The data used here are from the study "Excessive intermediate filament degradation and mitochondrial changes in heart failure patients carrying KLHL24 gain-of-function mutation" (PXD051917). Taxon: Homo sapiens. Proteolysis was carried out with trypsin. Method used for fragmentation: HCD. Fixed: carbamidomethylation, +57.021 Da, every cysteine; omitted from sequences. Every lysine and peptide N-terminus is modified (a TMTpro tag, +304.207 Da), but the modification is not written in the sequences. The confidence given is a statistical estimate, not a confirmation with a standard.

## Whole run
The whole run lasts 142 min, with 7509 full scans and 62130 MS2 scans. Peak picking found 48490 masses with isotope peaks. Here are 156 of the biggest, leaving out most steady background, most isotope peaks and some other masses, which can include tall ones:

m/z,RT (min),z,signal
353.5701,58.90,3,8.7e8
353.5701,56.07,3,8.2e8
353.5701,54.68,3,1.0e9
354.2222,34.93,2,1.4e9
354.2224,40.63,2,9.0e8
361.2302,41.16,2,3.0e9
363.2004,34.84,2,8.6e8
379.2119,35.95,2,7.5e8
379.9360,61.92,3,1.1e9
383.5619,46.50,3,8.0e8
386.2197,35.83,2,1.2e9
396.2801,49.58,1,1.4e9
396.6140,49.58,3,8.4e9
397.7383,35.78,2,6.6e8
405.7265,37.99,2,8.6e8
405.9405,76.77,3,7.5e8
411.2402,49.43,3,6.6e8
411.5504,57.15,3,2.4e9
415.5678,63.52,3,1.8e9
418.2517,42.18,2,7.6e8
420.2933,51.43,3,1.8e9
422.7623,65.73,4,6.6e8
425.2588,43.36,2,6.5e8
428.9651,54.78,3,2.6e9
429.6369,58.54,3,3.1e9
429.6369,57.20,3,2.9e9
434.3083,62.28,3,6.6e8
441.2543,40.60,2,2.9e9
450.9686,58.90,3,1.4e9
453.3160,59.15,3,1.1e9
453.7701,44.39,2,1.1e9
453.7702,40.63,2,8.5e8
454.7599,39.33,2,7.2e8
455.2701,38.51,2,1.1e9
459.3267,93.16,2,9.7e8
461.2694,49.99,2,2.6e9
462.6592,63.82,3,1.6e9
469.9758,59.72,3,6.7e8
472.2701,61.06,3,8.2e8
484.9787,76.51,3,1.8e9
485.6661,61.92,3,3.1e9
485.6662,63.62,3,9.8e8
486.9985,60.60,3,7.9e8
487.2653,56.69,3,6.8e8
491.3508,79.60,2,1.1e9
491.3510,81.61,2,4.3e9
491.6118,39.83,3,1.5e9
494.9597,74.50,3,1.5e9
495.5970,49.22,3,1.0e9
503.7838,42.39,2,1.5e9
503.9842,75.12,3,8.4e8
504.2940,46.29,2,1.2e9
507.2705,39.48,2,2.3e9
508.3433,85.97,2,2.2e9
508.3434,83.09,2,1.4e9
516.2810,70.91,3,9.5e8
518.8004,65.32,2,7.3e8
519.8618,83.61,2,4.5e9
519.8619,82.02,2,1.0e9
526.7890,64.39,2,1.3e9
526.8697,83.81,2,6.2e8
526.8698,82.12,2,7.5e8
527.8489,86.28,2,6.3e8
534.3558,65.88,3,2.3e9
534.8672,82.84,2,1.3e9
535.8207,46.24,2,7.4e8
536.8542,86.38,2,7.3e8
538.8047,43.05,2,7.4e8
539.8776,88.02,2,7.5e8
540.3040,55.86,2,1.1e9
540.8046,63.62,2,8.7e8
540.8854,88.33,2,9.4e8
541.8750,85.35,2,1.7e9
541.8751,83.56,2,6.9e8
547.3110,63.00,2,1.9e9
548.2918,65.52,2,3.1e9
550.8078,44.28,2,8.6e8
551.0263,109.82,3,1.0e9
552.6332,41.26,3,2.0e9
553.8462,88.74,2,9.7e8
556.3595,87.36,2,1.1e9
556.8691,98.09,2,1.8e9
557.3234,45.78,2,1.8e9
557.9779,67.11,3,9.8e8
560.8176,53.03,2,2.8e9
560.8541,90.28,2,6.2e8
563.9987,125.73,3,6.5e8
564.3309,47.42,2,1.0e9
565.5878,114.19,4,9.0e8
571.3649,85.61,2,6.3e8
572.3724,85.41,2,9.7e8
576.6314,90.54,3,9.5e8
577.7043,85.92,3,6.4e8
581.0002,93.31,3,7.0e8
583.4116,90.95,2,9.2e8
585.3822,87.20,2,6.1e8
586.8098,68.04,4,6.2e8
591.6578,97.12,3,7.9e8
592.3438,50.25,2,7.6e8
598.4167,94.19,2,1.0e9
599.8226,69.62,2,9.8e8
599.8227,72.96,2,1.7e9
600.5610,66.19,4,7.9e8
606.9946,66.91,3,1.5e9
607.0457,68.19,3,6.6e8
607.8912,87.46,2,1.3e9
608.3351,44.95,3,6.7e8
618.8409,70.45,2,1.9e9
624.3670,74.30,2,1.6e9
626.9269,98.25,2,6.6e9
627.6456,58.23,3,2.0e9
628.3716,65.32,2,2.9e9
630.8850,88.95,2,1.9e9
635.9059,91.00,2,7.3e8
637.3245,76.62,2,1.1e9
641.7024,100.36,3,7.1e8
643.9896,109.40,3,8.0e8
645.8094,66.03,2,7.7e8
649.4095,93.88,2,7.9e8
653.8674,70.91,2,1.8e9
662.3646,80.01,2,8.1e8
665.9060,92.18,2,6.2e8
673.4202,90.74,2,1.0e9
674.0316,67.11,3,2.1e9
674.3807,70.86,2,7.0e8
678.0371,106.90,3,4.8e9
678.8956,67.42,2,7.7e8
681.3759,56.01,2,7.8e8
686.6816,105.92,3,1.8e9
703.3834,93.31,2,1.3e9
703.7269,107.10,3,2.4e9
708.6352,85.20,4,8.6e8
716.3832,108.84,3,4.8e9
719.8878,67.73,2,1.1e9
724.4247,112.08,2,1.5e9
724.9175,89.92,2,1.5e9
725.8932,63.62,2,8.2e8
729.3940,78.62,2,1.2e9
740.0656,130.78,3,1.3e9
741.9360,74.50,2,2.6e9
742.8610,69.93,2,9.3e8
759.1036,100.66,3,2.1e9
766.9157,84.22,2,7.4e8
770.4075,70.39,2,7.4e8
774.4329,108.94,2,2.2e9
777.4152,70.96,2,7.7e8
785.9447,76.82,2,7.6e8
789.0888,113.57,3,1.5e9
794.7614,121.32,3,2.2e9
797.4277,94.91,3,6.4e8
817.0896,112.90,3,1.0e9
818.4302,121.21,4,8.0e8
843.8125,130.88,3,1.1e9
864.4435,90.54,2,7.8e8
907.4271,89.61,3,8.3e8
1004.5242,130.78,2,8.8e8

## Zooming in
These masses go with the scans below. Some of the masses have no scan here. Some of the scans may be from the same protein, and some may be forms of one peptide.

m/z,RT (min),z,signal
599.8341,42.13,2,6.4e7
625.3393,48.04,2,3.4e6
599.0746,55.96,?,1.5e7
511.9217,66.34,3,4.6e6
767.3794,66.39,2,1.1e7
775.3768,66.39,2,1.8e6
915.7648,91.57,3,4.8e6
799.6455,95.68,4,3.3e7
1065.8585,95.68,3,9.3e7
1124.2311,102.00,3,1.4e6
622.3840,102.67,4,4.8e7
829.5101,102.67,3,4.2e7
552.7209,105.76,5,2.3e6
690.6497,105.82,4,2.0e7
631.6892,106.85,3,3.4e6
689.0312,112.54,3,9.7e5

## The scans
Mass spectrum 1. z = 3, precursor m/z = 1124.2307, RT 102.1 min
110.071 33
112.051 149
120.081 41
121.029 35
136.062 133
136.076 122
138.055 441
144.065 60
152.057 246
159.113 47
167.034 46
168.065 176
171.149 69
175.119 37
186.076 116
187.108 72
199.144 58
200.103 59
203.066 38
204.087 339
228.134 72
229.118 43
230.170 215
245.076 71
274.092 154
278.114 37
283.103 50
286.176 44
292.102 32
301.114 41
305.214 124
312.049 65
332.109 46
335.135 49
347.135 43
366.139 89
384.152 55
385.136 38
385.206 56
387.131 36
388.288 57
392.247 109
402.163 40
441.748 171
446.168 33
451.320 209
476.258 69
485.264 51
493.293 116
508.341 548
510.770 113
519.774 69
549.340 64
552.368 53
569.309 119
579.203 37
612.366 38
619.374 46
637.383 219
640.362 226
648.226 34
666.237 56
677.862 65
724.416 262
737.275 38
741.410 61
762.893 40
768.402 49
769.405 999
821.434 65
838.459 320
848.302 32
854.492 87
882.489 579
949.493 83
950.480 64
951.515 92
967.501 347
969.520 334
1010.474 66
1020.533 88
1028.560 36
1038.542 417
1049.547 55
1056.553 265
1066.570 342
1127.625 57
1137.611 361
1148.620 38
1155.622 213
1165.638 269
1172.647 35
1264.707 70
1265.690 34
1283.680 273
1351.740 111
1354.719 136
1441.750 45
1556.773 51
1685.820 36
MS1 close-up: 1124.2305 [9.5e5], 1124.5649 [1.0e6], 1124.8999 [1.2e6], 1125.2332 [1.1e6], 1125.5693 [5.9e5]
Shortlist:
  STFEISSVQASDEGNYSVVVENSEGK (near certain)
From: Titin (TTN, Q8WZ42)
Fragment matches:
y1 451.320
y2 508.341
y3 637.383
y4 724.416
y5 838.459
y6 967.501
y7 1066.570
y8 1165.638
y9 1264.707
y10 1351.740
b1 392.247
b2 493.293
b3 640.362
b4 769.405
b5 882.489
b6 969.520
b7 1056.553
b8 1155.622
b9 1283.680
b10 1354.719
b11 1441.750
b12 1556.773
b13 1685.820
y3-H2O 619.374
y5-NH3 821.434
y6-H2O 949.493
y6-NH3 950.480
y7-NH3 1049.547
y8-NH3 1148.620
b6-H2O 951.515
b7-H2O 1038.542
b8-H2O 1137.611
a3 612.366
a4 741.410
a5 854.492
a7 1028.560
a8 1127.625
int(SV-CO) 159.113
int(VV-CO) 171.149
int(SV) 187.108
int(VV) 199.144
int(QA) 200.103
int(SD) 203.066
int(VQ) 228.134
int(VE) 229.118
int(DE) 245.076
int(NY) 278.114
int(EGN-H2O) 283.103
int(SVV) 286.176
int(EGN) 301.114
int(SDE) 332.109
int(GNY) 335.135
int(QASD) 402.163
F immonium 120.081
Y immonium 136.076
intact tag 305.214

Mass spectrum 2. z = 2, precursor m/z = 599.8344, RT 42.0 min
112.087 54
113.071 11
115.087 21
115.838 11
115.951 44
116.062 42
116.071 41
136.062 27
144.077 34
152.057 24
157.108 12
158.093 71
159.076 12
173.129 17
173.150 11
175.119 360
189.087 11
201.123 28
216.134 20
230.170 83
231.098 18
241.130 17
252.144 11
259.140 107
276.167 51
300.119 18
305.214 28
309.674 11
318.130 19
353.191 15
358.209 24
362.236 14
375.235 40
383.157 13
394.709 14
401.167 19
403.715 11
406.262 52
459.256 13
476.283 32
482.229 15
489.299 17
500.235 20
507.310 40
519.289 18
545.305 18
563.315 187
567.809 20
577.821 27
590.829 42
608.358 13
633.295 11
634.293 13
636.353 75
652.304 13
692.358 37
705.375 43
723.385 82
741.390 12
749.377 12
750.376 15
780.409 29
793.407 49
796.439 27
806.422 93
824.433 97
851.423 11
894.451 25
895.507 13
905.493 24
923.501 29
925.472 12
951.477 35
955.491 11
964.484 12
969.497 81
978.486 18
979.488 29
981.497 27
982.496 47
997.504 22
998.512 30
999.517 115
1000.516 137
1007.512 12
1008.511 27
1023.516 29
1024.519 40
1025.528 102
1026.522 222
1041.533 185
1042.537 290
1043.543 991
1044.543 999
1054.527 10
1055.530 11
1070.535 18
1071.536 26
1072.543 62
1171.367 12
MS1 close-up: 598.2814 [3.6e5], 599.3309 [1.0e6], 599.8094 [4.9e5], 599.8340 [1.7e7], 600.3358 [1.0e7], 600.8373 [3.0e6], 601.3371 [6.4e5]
Shortlist:
  TTESTVTR (near certain)
From: Titin (TTN, Q8WZ42)
Fragment matches:
y1 175.119
y2 276.167
y3 375.235
y4 476.283
y5 563.315
y6 692.358
y7 793.407
b1 406.262
b2 507.310
b3 636.353
b4 723.385
b5 824.433
b6 923.501
y1-H2O 157.108
y1-NH3 158.093
y2-NH3 259.140
y3-NH3 358.209
y4-NH3 459.256
y5-H2O 545.305
b2-H2O 489.299
b4-H2O 705.375
b5-H2O 806.422
b6-H2O 905.493
a3 608.358
a5 796.439
a6 895.507
prec-H2O 2+ 590.829
int(TES-H2O) 300.119
int(TES) 318.130
R-NH3 immonium 112.087
intact tag 305.214

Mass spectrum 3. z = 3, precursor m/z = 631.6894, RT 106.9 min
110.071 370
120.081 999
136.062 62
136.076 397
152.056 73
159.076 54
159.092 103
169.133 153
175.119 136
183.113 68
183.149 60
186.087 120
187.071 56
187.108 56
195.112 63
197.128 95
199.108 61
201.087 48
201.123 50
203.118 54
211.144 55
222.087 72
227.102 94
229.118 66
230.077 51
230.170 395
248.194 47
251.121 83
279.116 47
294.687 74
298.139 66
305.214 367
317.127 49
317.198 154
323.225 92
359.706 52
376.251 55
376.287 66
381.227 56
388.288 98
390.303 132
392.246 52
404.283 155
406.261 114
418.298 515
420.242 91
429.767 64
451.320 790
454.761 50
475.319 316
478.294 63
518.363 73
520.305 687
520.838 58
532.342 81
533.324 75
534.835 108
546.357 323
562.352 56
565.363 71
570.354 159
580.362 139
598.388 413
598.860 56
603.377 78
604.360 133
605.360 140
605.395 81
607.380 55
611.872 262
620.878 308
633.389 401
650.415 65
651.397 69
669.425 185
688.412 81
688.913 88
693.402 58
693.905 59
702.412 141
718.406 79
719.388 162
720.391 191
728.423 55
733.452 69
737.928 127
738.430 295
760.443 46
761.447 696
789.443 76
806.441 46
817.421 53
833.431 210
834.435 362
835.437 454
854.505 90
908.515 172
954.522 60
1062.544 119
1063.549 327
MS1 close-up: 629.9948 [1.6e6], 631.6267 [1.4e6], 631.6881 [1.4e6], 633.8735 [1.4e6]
Shortlist:
  TNLQFMGQAFK (near certain)
From: Titin (TTN, Q8WZ42)
Fragment matches:
y1 451.320
y2 598.388
y3 669.425
y5 854.505
b1 406.261
b2 520.305
b3 633.389
b4 761.447
b5 908.515
a3 605.395
a4 733.452
int(MGQ) 317.127
F immonium 120.081
intact tag 305.214

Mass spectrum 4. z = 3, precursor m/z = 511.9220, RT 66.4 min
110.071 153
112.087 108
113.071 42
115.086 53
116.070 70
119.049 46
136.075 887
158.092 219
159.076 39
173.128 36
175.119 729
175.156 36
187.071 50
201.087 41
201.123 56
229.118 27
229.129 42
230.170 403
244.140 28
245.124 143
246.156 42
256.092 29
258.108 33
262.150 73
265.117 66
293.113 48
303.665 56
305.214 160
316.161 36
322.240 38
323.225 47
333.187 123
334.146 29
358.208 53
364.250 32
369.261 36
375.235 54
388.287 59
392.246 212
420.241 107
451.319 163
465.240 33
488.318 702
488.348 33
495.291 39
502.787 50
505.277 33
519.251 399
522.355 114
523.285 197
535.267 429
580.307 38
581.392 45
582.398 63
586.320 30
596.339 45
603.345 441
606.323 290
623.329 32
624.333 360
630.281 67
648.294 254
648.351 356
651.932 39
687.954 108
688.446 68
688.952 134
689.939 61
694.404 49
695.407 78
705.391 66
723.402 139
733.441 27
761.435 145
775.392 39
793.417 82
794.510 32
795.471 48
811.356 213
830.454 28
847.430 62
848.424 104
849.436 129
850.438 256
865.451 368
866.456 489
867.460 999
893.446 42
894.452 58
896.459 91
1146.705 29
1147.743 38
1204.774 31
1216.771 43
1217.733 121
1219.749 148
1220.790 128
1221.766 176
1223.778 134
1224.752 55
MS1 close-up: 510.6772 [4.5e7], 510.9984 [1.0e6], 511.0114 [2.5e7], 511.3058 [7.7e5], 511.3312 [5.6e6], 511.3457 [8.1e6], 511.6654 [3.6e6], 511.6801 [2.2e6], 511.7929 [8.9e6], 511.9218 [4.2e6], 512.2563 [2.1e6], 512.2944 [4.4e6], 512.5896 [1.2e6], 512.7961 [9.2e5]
Shortlist:
  SMTVYEGESAR (near certain)
From: Titin (TTN, Q8WZ42)
Fragment matches:
y1 175.119
y2 246.156
y3 333.187
y5 519.251
y6 648.294
y7 811.356
b1 392.246
b2 523.285
b3 624.333
b4 723.402
y1-NH3 158.092
y2-NH3 229.129
y3-NH3 316.161
y6-H2O 630.281
b2-H2O 505.277
b3-H2O 606.323
b4-H2O 705.391
a1 364.250
a2 495.291
a3 596.339
a4 695.407
R-NH3 immonium 112.087
Y immonium 136.075
intact tag 305.214

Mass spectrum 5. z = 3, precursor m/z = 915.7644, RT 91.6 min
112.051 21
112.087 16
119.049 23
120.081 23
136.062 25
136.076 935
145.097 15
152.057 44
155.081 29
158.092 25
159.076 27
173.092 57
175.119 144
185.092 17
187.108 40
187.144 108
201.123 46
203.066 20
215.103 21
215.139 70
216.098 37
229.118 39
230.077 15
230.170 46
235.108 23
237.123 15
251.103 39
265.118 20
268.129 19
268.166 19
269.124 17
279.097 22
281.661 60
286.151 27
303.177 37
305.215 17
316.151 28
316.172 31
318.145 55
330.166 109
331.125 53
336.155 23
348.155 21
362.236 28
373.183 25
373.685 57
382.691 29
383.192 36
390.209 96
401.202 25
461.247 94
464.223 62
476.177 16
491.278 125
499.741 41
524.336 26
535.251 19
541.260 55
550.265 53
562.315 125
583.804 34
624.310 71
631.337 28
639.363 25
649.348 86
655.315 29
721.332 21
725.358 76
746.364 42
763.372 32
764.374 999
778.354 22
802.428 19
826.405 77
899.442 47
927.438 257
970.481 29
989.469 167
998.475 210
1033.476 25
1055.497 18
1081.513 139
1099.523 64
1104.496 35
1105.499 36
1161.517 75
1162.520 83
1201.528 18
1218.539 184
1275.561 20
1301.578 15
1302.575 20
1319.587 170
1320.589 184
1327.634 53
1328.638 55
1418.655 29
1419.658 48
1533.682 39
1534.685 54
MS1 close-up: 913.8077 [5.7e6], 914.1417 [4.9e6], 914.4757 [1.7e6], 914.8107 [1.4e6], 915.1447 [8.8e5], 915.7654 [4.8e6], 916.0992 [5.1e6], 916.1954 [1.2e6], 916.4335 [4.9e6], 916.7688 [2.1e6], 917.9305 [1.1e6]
Shortlist:
  GEASDYATLDVTGGDYTTYASQR (near certain)
From: Titin (TTN, Q8WZ42)
Fragment matches:
y1 175.119
y2 303.177
y3 390.209
y4 461.247
y5 624.310
y6 725.358
y7 826.405
y8 989.469
y9 1104.496
y10 1161.517
y11 1218.539
y12 1319.587
y13 1418.655
y14 1533.682
b1 362.236
b2 491.278
b3 562.315
b4 649.348
b5 764.374
b6 927.438
b7 998.475
b8 1099.523
b10 1327.634
y1-NH3 158.092
y2-NH3 286.151
y3-NH3 373.183
y12-H2O 1301.578
b4-H2O 631.337
b5-H2O 746.364
b8-H2O 1081.513
a6 899.442
a7 970.481
int(AT-CO) 145.097
int(AT-H2O) 155.081
int(AS) 159.076
int(AT) 173.092
int(DV-CO) 187.108
int(TL-CO) 187.144
int(VT) 201.123
int(SD) 203.066
int(DV) 215.103
int(TL) 215.139
int(SQ) 216.098
int(LD) 229.118
int(GGD) 230.077
int(YA) 235.108
int(YT-CO) 237.123
int(DY-CO) 251.103
int(YT) 265.118
int(DY) 279.097
int(DVT) 316.151
int(YAT-H2O) 318.145
int(TLD) 330.166
int(TGGD) 331.125
int(YAT) 336.155
int(ATLD) 401.202
R-NH3 immonium 112.087
Y immonium 136.076
intact tag 305.215
y9 M+1 1105.499
y10 M+1 1162.520
y12-H2O M+1 1302.575
y12 M+1 1320.589
b10 M+1 1328.638
y13 M+1 1419.658
y14 M+1 1534.685

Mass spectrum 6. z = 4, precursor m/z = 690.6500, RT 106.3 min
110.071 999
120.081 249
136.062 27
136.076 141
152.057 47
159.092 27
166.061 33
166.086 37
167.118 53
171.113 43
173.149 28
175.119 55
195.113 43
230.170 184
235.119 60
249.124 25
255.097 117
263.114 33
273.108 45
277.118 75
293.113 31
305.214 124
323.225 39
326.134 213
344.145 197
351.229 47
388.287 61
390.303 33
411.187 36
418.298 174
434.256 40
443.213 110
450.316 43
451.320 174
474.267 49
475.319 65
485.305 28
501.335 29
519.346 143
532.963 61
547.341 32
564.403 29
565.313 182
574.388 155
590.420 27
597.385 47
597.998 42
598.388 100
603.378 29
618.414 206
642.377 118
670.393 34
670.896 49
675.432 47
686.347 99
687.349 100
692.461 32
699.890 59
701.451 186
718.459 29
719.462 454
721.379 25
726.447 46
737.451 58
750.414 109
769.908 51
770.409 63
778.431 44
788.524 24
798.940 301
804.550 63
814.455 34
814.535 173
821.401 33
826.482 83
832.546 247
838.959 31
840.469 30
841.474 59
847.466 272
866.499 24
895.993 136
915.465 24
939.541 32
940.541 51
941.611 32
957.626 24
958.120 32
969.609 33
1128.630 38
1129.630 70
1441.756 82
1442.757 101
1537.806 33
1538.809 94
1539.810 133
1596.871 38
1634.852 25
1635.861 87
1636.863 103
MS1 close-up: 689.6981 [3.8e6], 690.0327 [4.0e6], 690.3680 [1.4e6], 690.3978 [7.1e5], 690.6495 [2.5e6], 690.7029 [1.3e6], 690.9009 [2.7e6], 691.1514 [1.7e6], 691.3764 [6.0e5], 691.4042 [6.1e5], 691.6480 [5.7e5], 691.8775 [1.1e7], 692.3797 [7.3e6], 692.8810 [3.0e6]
Shortlist:
  LTVTLHPPPTDSTLRPMFK (near certain)
From: Titin (TTN, Q8WZ42)
Fragment matches:
y1 451.320
y2 598.388
y4 826.482
y8 2+ 642.377
y9 2+ 699.890
y10 2+ 750.414
y11 1596.871
y11 2+ 798.940
y11 3+ 532.963
y12 2+ 847.466
y12 3+ 565.313
y13 2+ 895.993
b1 418.298
b2 519.346
b3 618.414
b4 719.462
b5 832.546
b6 969.609
b6 2+ 485.305
y12-NH3 2+ 838.959
b2-H2O 501.335
b4-H2O 701.451
b5-H2O 814.535
a1 390.303
a3 590.420
a5 804.550
a6 941.611
int(PP-CO) 167.118
int(PP) 195.113
int(HP) 235.119
int(PPTD) 411.187
H immonium 110.071
F immonium 120.081
intact tag 305.214

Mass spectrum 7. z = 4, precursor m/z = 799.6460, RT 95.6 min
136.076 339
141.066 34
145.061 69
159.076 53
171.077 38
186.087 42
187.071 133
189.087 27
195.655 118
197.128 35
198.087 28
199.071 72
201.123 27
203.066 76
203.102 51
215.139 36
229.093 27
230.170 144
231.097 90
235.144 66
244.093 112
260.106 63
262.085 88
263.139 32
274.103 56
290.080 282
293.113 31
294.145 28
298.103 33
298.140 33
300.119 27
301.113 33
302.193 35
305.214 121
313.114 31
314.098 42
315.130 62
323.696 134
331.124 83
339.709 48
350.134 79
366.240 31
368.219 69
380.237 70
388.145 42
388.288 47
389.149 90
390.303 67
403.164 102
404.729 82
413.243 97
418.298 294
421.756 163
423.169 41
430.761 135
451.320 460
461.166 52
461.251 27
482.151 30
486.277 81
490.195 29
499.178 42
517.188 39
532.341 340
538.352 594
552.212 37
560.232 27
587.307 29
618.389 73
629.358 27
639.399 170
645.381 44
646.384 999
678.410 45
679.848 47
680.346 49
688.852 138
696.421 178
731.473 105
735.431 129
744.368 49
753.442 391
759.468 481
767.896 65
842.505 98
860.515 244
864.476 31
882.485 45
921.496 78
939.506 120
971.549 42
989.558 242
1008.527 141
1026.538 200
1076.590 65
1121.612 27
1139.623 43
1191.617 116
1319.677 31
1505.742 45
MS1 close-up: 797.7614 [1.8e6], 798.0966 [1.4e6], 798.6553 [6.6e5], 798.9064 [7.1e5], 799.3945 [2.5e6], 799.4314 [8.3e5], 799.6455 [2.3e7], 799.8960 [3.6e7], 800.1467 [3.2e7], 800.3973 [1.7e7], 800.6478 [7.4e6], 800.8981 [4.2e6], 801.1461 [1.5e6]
Shortlist:
  INNLTESDQGEYVCEISGEGGTSK (near certain)
From: Titin (TTN, Q8WZ42)
Fragment matches:
y1 451.320
y2 538.352
y3 639.399
y4 696.421
y5 753.442
y6 882.485
y7 939.506
y8 1026.538
y9 1139.623
b1 418.298
b2 532.341
b3 646.384
b4 759.468
b5 860.515
b6 989.558
b7 1076.590
b8 1191.617
b9 1319.677
b11 1505.742
y4-H2O 678.410
y4-H2O 2+ 339.709
y5-H2O 735.431
y5-H2O 2+ 368.219
y6-H2O 864.476
y7-H2O 921.496
y7-H2O 2+ 461.251
y8-H2O 1008.527
y9-H2O 1121.612
b3-NH3 629.358
b5-H2O 842.505
b6-H2O 971.549
a1 390.303
a3 618.389
a4 731.473
int(GT-H2O) 141.066
int(SG) 145.061
int(GT) 159.076
int(TS-H2O) 171.077
int(QG) 186.087
int(GE) 187.071
int(TS) 189.087
int(LT-H2O) 197.128
int(IS) 201.123
int(SD) 203.066
int(TE-CO) 203.102
int(LT) 215.139
int(NN) 229.093
int(TE) 231.097
int(YV-CO) 235.144
int(DQ) 244.093
int(VC) 260.106
int(CE-CO) 262.085
int(YV) 263.139
int(SGE) 274.103
int(CE) 290.080
int(EY) 293.113
int(DQG) 301.113
int(SDQ-H2O) 313.114
int(QGE) 315.130
int(SDQ) 331.124
int(GEY) 350.134
int(SDQG) 388.145
int(VCE) 389.149
int(CEI) 403.164
int(YVC) 423.169
int(CEIS) 490.195
int(EYVC) 552.212
Y immonium 136.076
intact tag 305.214

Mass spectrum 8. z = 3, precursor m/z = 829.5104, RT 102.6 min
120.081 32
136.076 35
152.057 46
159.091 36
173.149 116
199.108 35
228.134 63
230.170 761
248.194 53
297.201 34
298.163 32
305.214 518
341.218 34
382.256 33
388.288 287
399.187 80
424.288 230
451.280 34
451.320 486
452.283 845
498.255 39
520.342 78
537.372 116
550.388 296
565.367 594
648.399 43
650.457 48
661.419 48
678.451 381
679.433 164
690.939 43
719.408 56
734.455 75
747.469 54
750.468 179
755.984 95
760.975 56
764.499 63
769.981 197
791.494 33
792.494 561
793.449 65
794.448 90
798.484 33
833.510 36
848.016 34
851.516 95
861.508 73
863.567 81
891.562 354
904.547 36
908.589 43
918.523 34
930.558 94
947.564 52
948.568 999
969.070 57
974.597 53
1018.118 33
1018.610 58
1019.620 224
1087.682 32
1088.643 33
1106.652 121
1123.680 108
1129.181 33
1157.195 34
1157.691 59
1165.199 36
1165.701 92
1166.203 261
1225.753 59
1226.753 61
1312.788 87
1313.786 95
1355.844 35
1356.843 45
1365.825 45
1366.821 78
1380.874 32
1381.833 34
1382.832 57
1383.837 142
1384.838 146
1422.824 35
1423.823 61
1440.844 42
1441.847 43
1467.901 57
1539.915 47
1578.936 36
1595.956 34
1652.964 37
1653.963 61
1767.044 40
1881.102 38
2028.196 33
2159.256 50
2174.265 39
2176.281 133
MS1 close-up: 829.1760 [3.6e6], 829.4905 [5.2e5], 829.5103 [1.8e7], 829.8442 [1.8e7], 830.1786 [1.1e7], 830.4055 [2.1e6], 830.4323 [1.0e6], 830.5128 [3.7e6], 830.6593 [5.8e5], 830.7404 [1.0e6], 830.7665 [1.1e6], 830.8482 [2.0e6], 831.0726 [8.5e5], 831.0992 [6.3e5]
Shortlist:
  FILNVQSKPTAEVK (near certain)
From: Titin (TTN, Q8WZ42)
Fragment matches:
y1 451.320
y2 550.388
y3 679.433
y4 750.468
y5 851.516
y6 948.568
y7 1380.874
y7 2+ 690.939
y8 1467.901
y8 2+ 734.455
y9 1595.956
y9 2+ 798.484
y10 2+ 848.016
y13 2+ 1018.118
b1 452.283
b2 565.367
b3 678.451
b4 792.494
b5 891.562
b6 1019.620
b7 1106.652
b8 2+ 769.981
b11 2+ 904.547
b12 2+ 969.070
b13 2+ 1018.610
y3-H2O 661.419
y5-H2O 833.510
y6-H2O 930.558
y9-NH3 1578.936
b7-H2O 1088.643
b8-H2O 2+ 760.975
a1 424.288
a2 537.372
a3 650.457
a4 764.499
a5 863.567
int(PT) 199.108
int(LN) 228.134
int(ILN) 341.218
int(PTAE) 399.187
int(PTAEV) 498.255
int(SK) 520.342
int(QSK) 648.399
int(VQSK) 747.469
F immonium 120.081
intact tag 305.214

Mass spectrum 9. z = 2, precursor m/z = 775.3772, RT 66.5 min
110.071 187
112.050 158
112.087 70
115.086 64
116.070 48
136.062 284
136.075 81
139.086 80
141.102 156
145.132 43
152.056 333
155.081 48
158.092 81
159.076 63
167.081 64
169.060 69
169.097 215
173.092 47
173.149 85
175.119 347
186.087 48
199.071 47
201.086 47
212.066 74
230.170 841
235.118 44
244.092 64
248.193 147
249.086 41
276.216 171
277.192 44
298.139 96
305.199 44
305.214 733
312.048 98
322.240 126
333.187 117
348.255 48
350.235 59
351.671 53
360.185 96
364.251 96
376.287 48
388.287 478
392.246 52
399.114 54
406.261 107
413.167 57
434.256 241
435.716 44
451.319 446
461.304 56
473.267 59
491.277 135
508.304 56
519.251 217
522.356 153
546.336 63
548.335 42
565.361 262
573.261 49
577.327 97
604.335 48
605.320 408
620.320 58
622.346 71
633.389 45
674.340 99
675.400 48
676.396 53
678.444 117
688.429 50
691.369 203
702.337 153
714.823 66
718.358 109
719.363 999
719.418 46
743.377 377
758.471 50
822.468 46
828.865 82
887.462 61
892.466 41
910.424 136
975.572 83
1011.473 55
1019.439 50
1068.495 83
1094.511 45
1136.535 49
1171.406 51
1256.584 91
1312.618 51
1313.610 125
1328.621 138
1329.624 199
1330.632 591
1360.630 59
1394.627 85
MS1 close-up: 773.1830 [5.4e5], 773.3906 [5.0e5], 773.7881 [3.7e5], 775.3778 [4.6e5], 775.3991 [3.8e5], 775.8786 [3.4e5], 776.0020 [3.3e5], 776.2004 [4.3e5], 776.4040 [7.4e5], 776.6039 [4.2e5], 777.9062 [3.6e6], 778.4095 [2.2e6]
Compared with scan 4, the neutral mass is about 16.00 Da heavier. Shared peaks include scan 4's b1, y1, y3 and y5.
Shortlist:
  SM(ox)TVYEGESAR (very likely)
From: Titin (TTN, Q8WZ42)
Fragment matches:
y1 175.119
y3 333.187
y5 519.251
y8 910.424
y9 1011.473
b1 392.246
y1-NH3 158.092
y10-CH4SO 1094.511
b4-CH4SO 675.400
a1 364.251
prec-CH4SO 2+ 743.377
R-NH3 immonium 112.087
Y immonium 136.075
intact tag 305.214

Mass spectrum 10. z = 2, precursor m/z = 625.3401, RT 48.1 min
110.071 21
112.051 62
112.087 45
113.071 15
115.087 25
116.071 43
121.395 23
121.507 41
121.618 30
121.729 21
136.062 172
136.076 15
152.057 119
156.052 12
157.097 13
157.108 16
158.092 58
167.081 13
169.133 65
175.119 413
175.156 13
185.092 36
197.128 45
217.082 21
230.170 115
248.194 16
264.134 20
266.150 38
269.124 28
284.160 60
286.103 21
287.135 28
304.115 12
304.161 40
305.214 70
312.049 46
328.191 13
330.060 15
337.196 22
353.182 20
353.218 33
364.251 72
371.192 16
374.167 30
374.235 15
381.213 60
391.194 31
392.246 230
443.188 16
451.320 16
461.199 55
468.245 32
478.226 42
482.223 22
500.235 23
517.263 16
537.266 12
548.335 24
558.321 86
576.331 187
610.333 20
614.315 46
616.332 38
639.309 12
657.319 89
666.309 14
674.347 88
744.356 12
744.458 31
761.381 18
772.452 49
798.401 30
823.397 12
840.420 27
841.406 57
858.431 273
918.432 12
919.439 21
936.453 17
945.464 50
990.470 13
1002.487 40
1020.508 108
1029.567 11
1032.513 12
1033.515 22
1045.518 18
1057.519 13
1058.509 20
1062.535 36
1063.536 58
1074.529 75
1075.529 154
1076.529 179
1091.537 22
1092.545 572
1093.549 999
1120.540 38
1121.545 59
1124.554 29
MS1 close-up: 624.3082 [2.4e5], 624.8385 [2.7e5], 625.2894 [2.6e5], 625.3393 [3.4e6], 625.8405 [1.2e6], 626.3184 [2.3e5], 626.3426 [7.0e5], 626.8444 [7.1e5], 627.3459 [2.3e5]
Shortlist:
  SPSPVSSER (near certain)
From: Titin (TTN, Q8WZ42)
Fragment matches:
y1 175.119
y2 304.161
y3 391.194
y4 478.226
y6 674.347
y7 761.381
y8 858.431
b1 392.246
b3 576.331
b5 772.452
y1-H2O 157.108
y1-NH3 158.092
y2-NH3 287.135
y3-NH3 374.167
y4-NH3 461.199
y6-NH3 657.319
y7-NH3 744.356
y8-H2O 840.420
y8-NH3 841.406
b3-H2O 558.321
a1 364.251
a3 548.335
a5 744.458
prec-H2O 2+ 616.332
int(SPV-H2O) 266.150
int(SPV) 284.160
int(SSE-H2O) 286.103
int(SSE) 304.115
int(SPVS) 371.192
int(PSPV) 381.213
int(PSPVS) 468.245
int(PVSSE) 500.235
R-NH3 immonium 112.087
intact tag 305.214

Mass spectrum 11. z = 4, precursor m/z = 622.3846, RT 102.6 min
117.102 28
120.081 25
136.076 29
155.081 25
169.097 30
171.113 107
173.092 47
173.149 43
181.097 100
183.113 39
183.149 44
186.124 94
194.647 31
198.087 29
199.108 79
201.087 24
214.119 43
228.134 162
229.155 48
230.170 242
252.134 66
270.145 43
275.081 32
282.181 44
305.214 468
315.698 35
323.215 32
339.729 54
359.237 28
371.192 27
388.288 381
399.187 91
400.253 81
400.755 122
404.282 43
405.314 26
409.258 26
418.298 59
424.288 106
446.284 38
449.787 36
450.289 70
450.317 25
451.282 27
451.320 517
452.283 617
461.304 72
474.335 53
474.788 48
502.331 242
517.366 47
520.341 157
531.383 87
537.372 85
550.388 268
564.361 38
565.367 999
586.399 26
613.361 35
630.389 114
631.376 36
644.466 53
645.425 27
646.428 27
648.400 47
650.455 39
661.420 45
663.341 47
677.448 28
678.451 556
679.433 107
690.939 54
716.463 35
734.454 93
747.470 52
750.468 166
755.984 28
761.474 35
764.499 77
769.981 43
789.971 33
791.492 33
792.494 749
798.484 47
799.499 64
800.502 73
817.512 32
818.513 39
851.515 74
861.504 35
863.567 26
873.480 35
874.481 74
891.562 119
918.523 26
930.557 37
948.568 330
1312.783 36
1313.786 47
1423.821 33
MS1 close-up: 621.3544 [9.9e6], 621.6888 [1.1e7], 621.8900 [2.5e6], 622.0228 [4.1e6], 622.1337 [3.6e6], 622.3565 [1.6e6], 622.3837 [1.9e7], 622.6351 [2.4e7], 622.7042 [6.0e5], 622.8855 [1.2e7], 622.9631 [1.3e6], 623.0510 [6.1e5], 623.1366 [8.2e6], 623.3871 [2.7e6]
Same neutral mass as scan 8, at another charge and at about the same time. Shared peaks include that scan's y2, y3, y4, y5, y6, y7 2+, y8 2+ and y9 2+.
Shortlist:
  FILNVQSKPTAEVK (near certain)
From: Titin (TTN, Q8WZ42)
Fragment matches:
y1 451.320
y2 550.388
y3 679.433
y4 750.468
y5 851.515
y6 948.568
y6 2+ 474.788
y7 2+ 690.939
y8 2+ 734.454
y9 2+ 798.484
b1 452.283
b2 565.367
b3 678.451
b4 792.494
b5 891.562
b8 2+ 769.981
b9 2+ 818.513
y3-H2O 661.420
y6-H2O 930.557
y9-NH3 2+ 789.971
b8-NH3 2+ 761.474
a1 424.288
a2 537.372
a3 650.455
a4 764.499
a5 863.567
int(TA-H2O) 155.081
int(PT-CO) 171.113
int(TA) 173.092
int(PT-H2O) 181.097
int(NV-CO) 186.124
int(PT) 199.108
int(AE) 201.087
int(NV) 214.119
int(LN) 228.134
int(PTA-H2O) 252.134
int(PTA) 270.145
int(PTAE) 399.187
int(SK-H2O) 502.331
int(SK) 520.341
int(QSK-H2O) 630.389
int(QSK) 648.400
int(VQSK) 747.470
F immonium 120.081
intact tag 305.214

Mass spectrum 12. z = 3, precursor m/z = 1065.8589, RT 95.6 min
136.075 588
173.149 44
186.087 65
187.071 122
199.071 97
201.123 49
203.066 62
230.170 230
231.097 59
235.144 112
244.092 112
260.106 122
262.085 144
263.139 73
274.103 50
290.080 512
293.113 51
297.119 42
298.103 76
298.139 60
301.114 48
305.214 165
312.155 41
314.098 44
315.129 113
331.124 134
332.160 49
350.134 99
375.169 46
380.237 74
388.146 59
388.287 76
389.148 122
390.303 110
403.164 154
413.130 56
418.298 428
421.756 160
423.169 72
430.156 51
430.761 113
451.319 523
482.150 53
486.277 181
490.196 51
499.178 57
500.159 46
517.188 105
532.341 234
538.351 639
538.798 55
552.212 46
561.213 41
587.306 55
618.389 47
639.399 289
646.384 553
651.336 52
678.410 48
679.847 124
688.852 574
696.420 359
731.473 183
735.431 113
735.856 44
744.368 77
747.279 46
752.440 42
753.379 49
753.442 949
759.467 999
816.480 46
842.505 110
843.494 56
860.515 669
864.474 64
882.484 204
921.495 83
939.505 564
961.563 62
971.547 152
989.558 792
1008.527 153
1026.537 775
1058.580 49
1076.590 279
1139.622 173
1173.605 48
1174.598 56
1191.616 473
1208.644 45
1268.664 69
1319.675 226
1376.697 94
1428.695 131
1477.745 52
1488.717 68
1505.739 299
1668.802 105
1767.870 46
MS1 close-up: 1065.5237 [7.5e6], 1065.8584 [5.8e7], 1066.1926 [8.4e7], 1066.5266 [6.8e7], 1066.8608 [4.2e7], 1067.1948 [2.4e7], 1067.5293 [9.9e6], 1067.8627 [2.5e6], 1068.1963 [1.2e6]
The same neutral mass as scan 7, in a different charge state and at about the same time. Shared peaks include scan 7's y2, y3, y4, y5, y6, y7, y8 and y9.
Shortlist:
  INNLTESDQGEYVCEISGEGGTSK (near certain)
From: Titin (TTN, Q8WZ42)
Fragment matches:
y1 451.319
y2 538.351
y3 639.399
y4 696.420
y5 753.442
y6 882.484
y7 939.505
y8 1026.537
y9 1139.622
y10 1268.664
y11 1428.695
b1 418.298
b2 532.341
b3 646.384
b4 759.467
b5 860.515
b6 989.558
b7 1076.590
b8 1191.616
b9 1319.675
b10 1376.697
b11 1505.739
b12 1668.802
b13 1767.870
y4-H2O 678.410
y5-H2O 735.431
y6-H2O 864.474
y7-H2O 921.495
y8-H2O 1008.527
b5-H2O 842.505
b5-NH3 843.494
b6-H2O 971.547
b7-H2O 1058.580
b8-H2O 1173.605
b8-NH3 1174.598
b11-NH3 1488.717
a1 390.303
a3 618.389
a4 731.473
a6 961.563
a11 1477.745
int(QG) 186.087
int(GE) 187.071
int(IS) 201.123
int(SD) 203.066
int(TE) 231.097
int(YV-CO) 235.144
int(DQ) 244.092
int(VC) 260.106
int(CE-CO) 262.085
int(YV) 263.139
int(SGE) 274.103
int(CE) 290.080
int(EY) 293.113
int(QGE-H2O) 297.119
int(DQG) 301.114
int(QGE) 315.129
int(SDQ) 331.124
int(GEY) 350.134
int(SDQG) 388.146
int(VCE) 389.148
int(CEI) 403.164
int(YVC) 423.169
int(DQGE) 430.156
int(CEIS) 490.196
int(EYVC) 552.212
Y immonium 136.075
intact tag 305.214

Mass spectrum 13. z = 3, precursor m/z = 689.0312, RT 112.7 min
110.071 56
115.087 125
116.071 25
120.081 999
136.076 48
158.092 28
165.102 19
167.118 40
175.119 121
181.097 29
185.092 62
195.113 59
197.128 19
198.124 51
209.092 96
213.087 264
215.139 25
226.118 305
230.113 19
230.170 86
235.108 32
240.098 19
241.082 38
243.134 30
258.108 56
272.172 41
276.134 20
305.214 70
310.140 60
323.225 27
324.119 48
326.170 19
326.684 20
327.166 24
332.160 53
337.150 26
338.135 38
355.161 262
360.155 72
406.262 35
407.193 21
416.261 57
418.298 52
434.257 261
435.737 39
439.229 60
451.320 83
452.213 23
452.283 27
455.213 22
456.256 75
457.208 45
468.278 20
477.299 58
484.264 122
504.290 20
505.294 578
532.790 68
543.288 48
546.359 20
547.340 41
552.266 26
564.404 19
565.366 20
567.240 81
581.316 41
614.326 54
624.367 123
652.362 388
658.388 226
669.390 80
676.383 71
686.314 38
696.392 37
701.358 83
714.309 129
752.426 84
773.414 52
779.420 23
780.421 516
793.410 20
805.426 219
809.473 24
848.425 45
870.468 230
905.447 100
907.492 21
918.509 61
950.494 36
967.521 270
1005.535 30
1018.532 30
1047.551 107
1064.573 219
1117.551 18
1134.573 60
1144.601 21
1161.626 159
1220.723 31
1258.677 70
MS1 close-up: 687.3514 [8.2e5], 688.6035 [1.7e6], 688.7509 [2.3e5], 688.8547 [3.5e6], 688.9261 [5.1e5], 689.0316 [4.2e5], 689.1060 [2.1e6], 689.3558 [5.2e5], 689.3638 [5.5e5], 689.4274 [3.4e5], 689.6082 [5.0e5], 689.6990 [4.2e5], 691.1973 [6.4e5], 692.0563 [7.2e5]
Shortlist:
  LEEELELGFSASPPSR (near certain)
From: Titin (TTN, Q8WZ42)
Fragment matches:
y1 175.119
y4 456.256
y5 543.288
y6 614.326
y7 701.358
y8 848.425
y9 905.447
y10 1018.532
b1 418.298
b2 547.340
b3 676.383
b4 805.426
b5 918.509
b6 1047.551
y1-NH3 158.092
y4-NH3 439.229
F immonium 120.081
intact tag 305.214
Likely also present: EAFQPQEPDFPPPPPDLEQLR [z=4] - y3 416.261, b2 505.294, b3 652.362, y5 658.388, y6 773.414, b4 780.421, y7 870.468, y8 967.521, b6 1005.535, y9 1064.573, b7 1134.573, y10 1161.626, y11 1258.677

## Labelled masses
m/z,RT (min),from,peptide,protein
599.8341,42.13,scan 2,TTESTVTR,TTN
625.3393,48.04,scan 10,SPSPVSSER,TTN
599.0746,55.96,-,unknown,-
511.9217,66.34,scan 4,SMTVYEGESAR,TTN
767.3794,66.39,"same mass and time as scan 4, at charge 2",SMTVYEGESAR,TTN
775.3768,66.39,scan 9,SM(ox)TVYEGESAR,TTN
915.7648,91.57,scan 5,GEASDYATLDVTGGDYTTYASQR,TTN
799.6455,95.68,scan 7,INNLTESDQGEYVCEISGEGGTSK,TTN
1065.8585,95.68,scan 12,INNLTESDQGEYVCEISGEGGTSK,TTN
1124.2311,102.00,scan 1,STFEISSVQASDEGNYSVVVENSEGK,TTN
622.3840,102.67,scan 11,FILNVQSKPTAEVK,TTN
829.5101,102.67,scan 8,FILNVQSKPTAEVK,TTN
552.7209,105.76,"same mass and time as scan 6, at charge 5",LTVTLHPPPTDSTLRPMFK,TTN
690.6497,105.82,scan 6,LTVTLHPPPTDSTLRPMFK,TTN
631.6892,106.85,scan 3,TNLQFMGQAFK,TTN
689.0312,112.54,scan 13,LEEELELGFSASPPSR,TTN

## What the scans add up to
- Scans 1, 2, 3, 4, 5, 6, 7, 8, 9, 10, 11, 12 and 13: 10 peptides of Titin (TTN, Q8WZ42). These scans cover residues 32707-32725, 33042-33057, 33245-33253, 33320-33333, 33380-33402, 33496-33506, 33543-33568, 33705-33739 and 33758-33765 of its 34350 residues.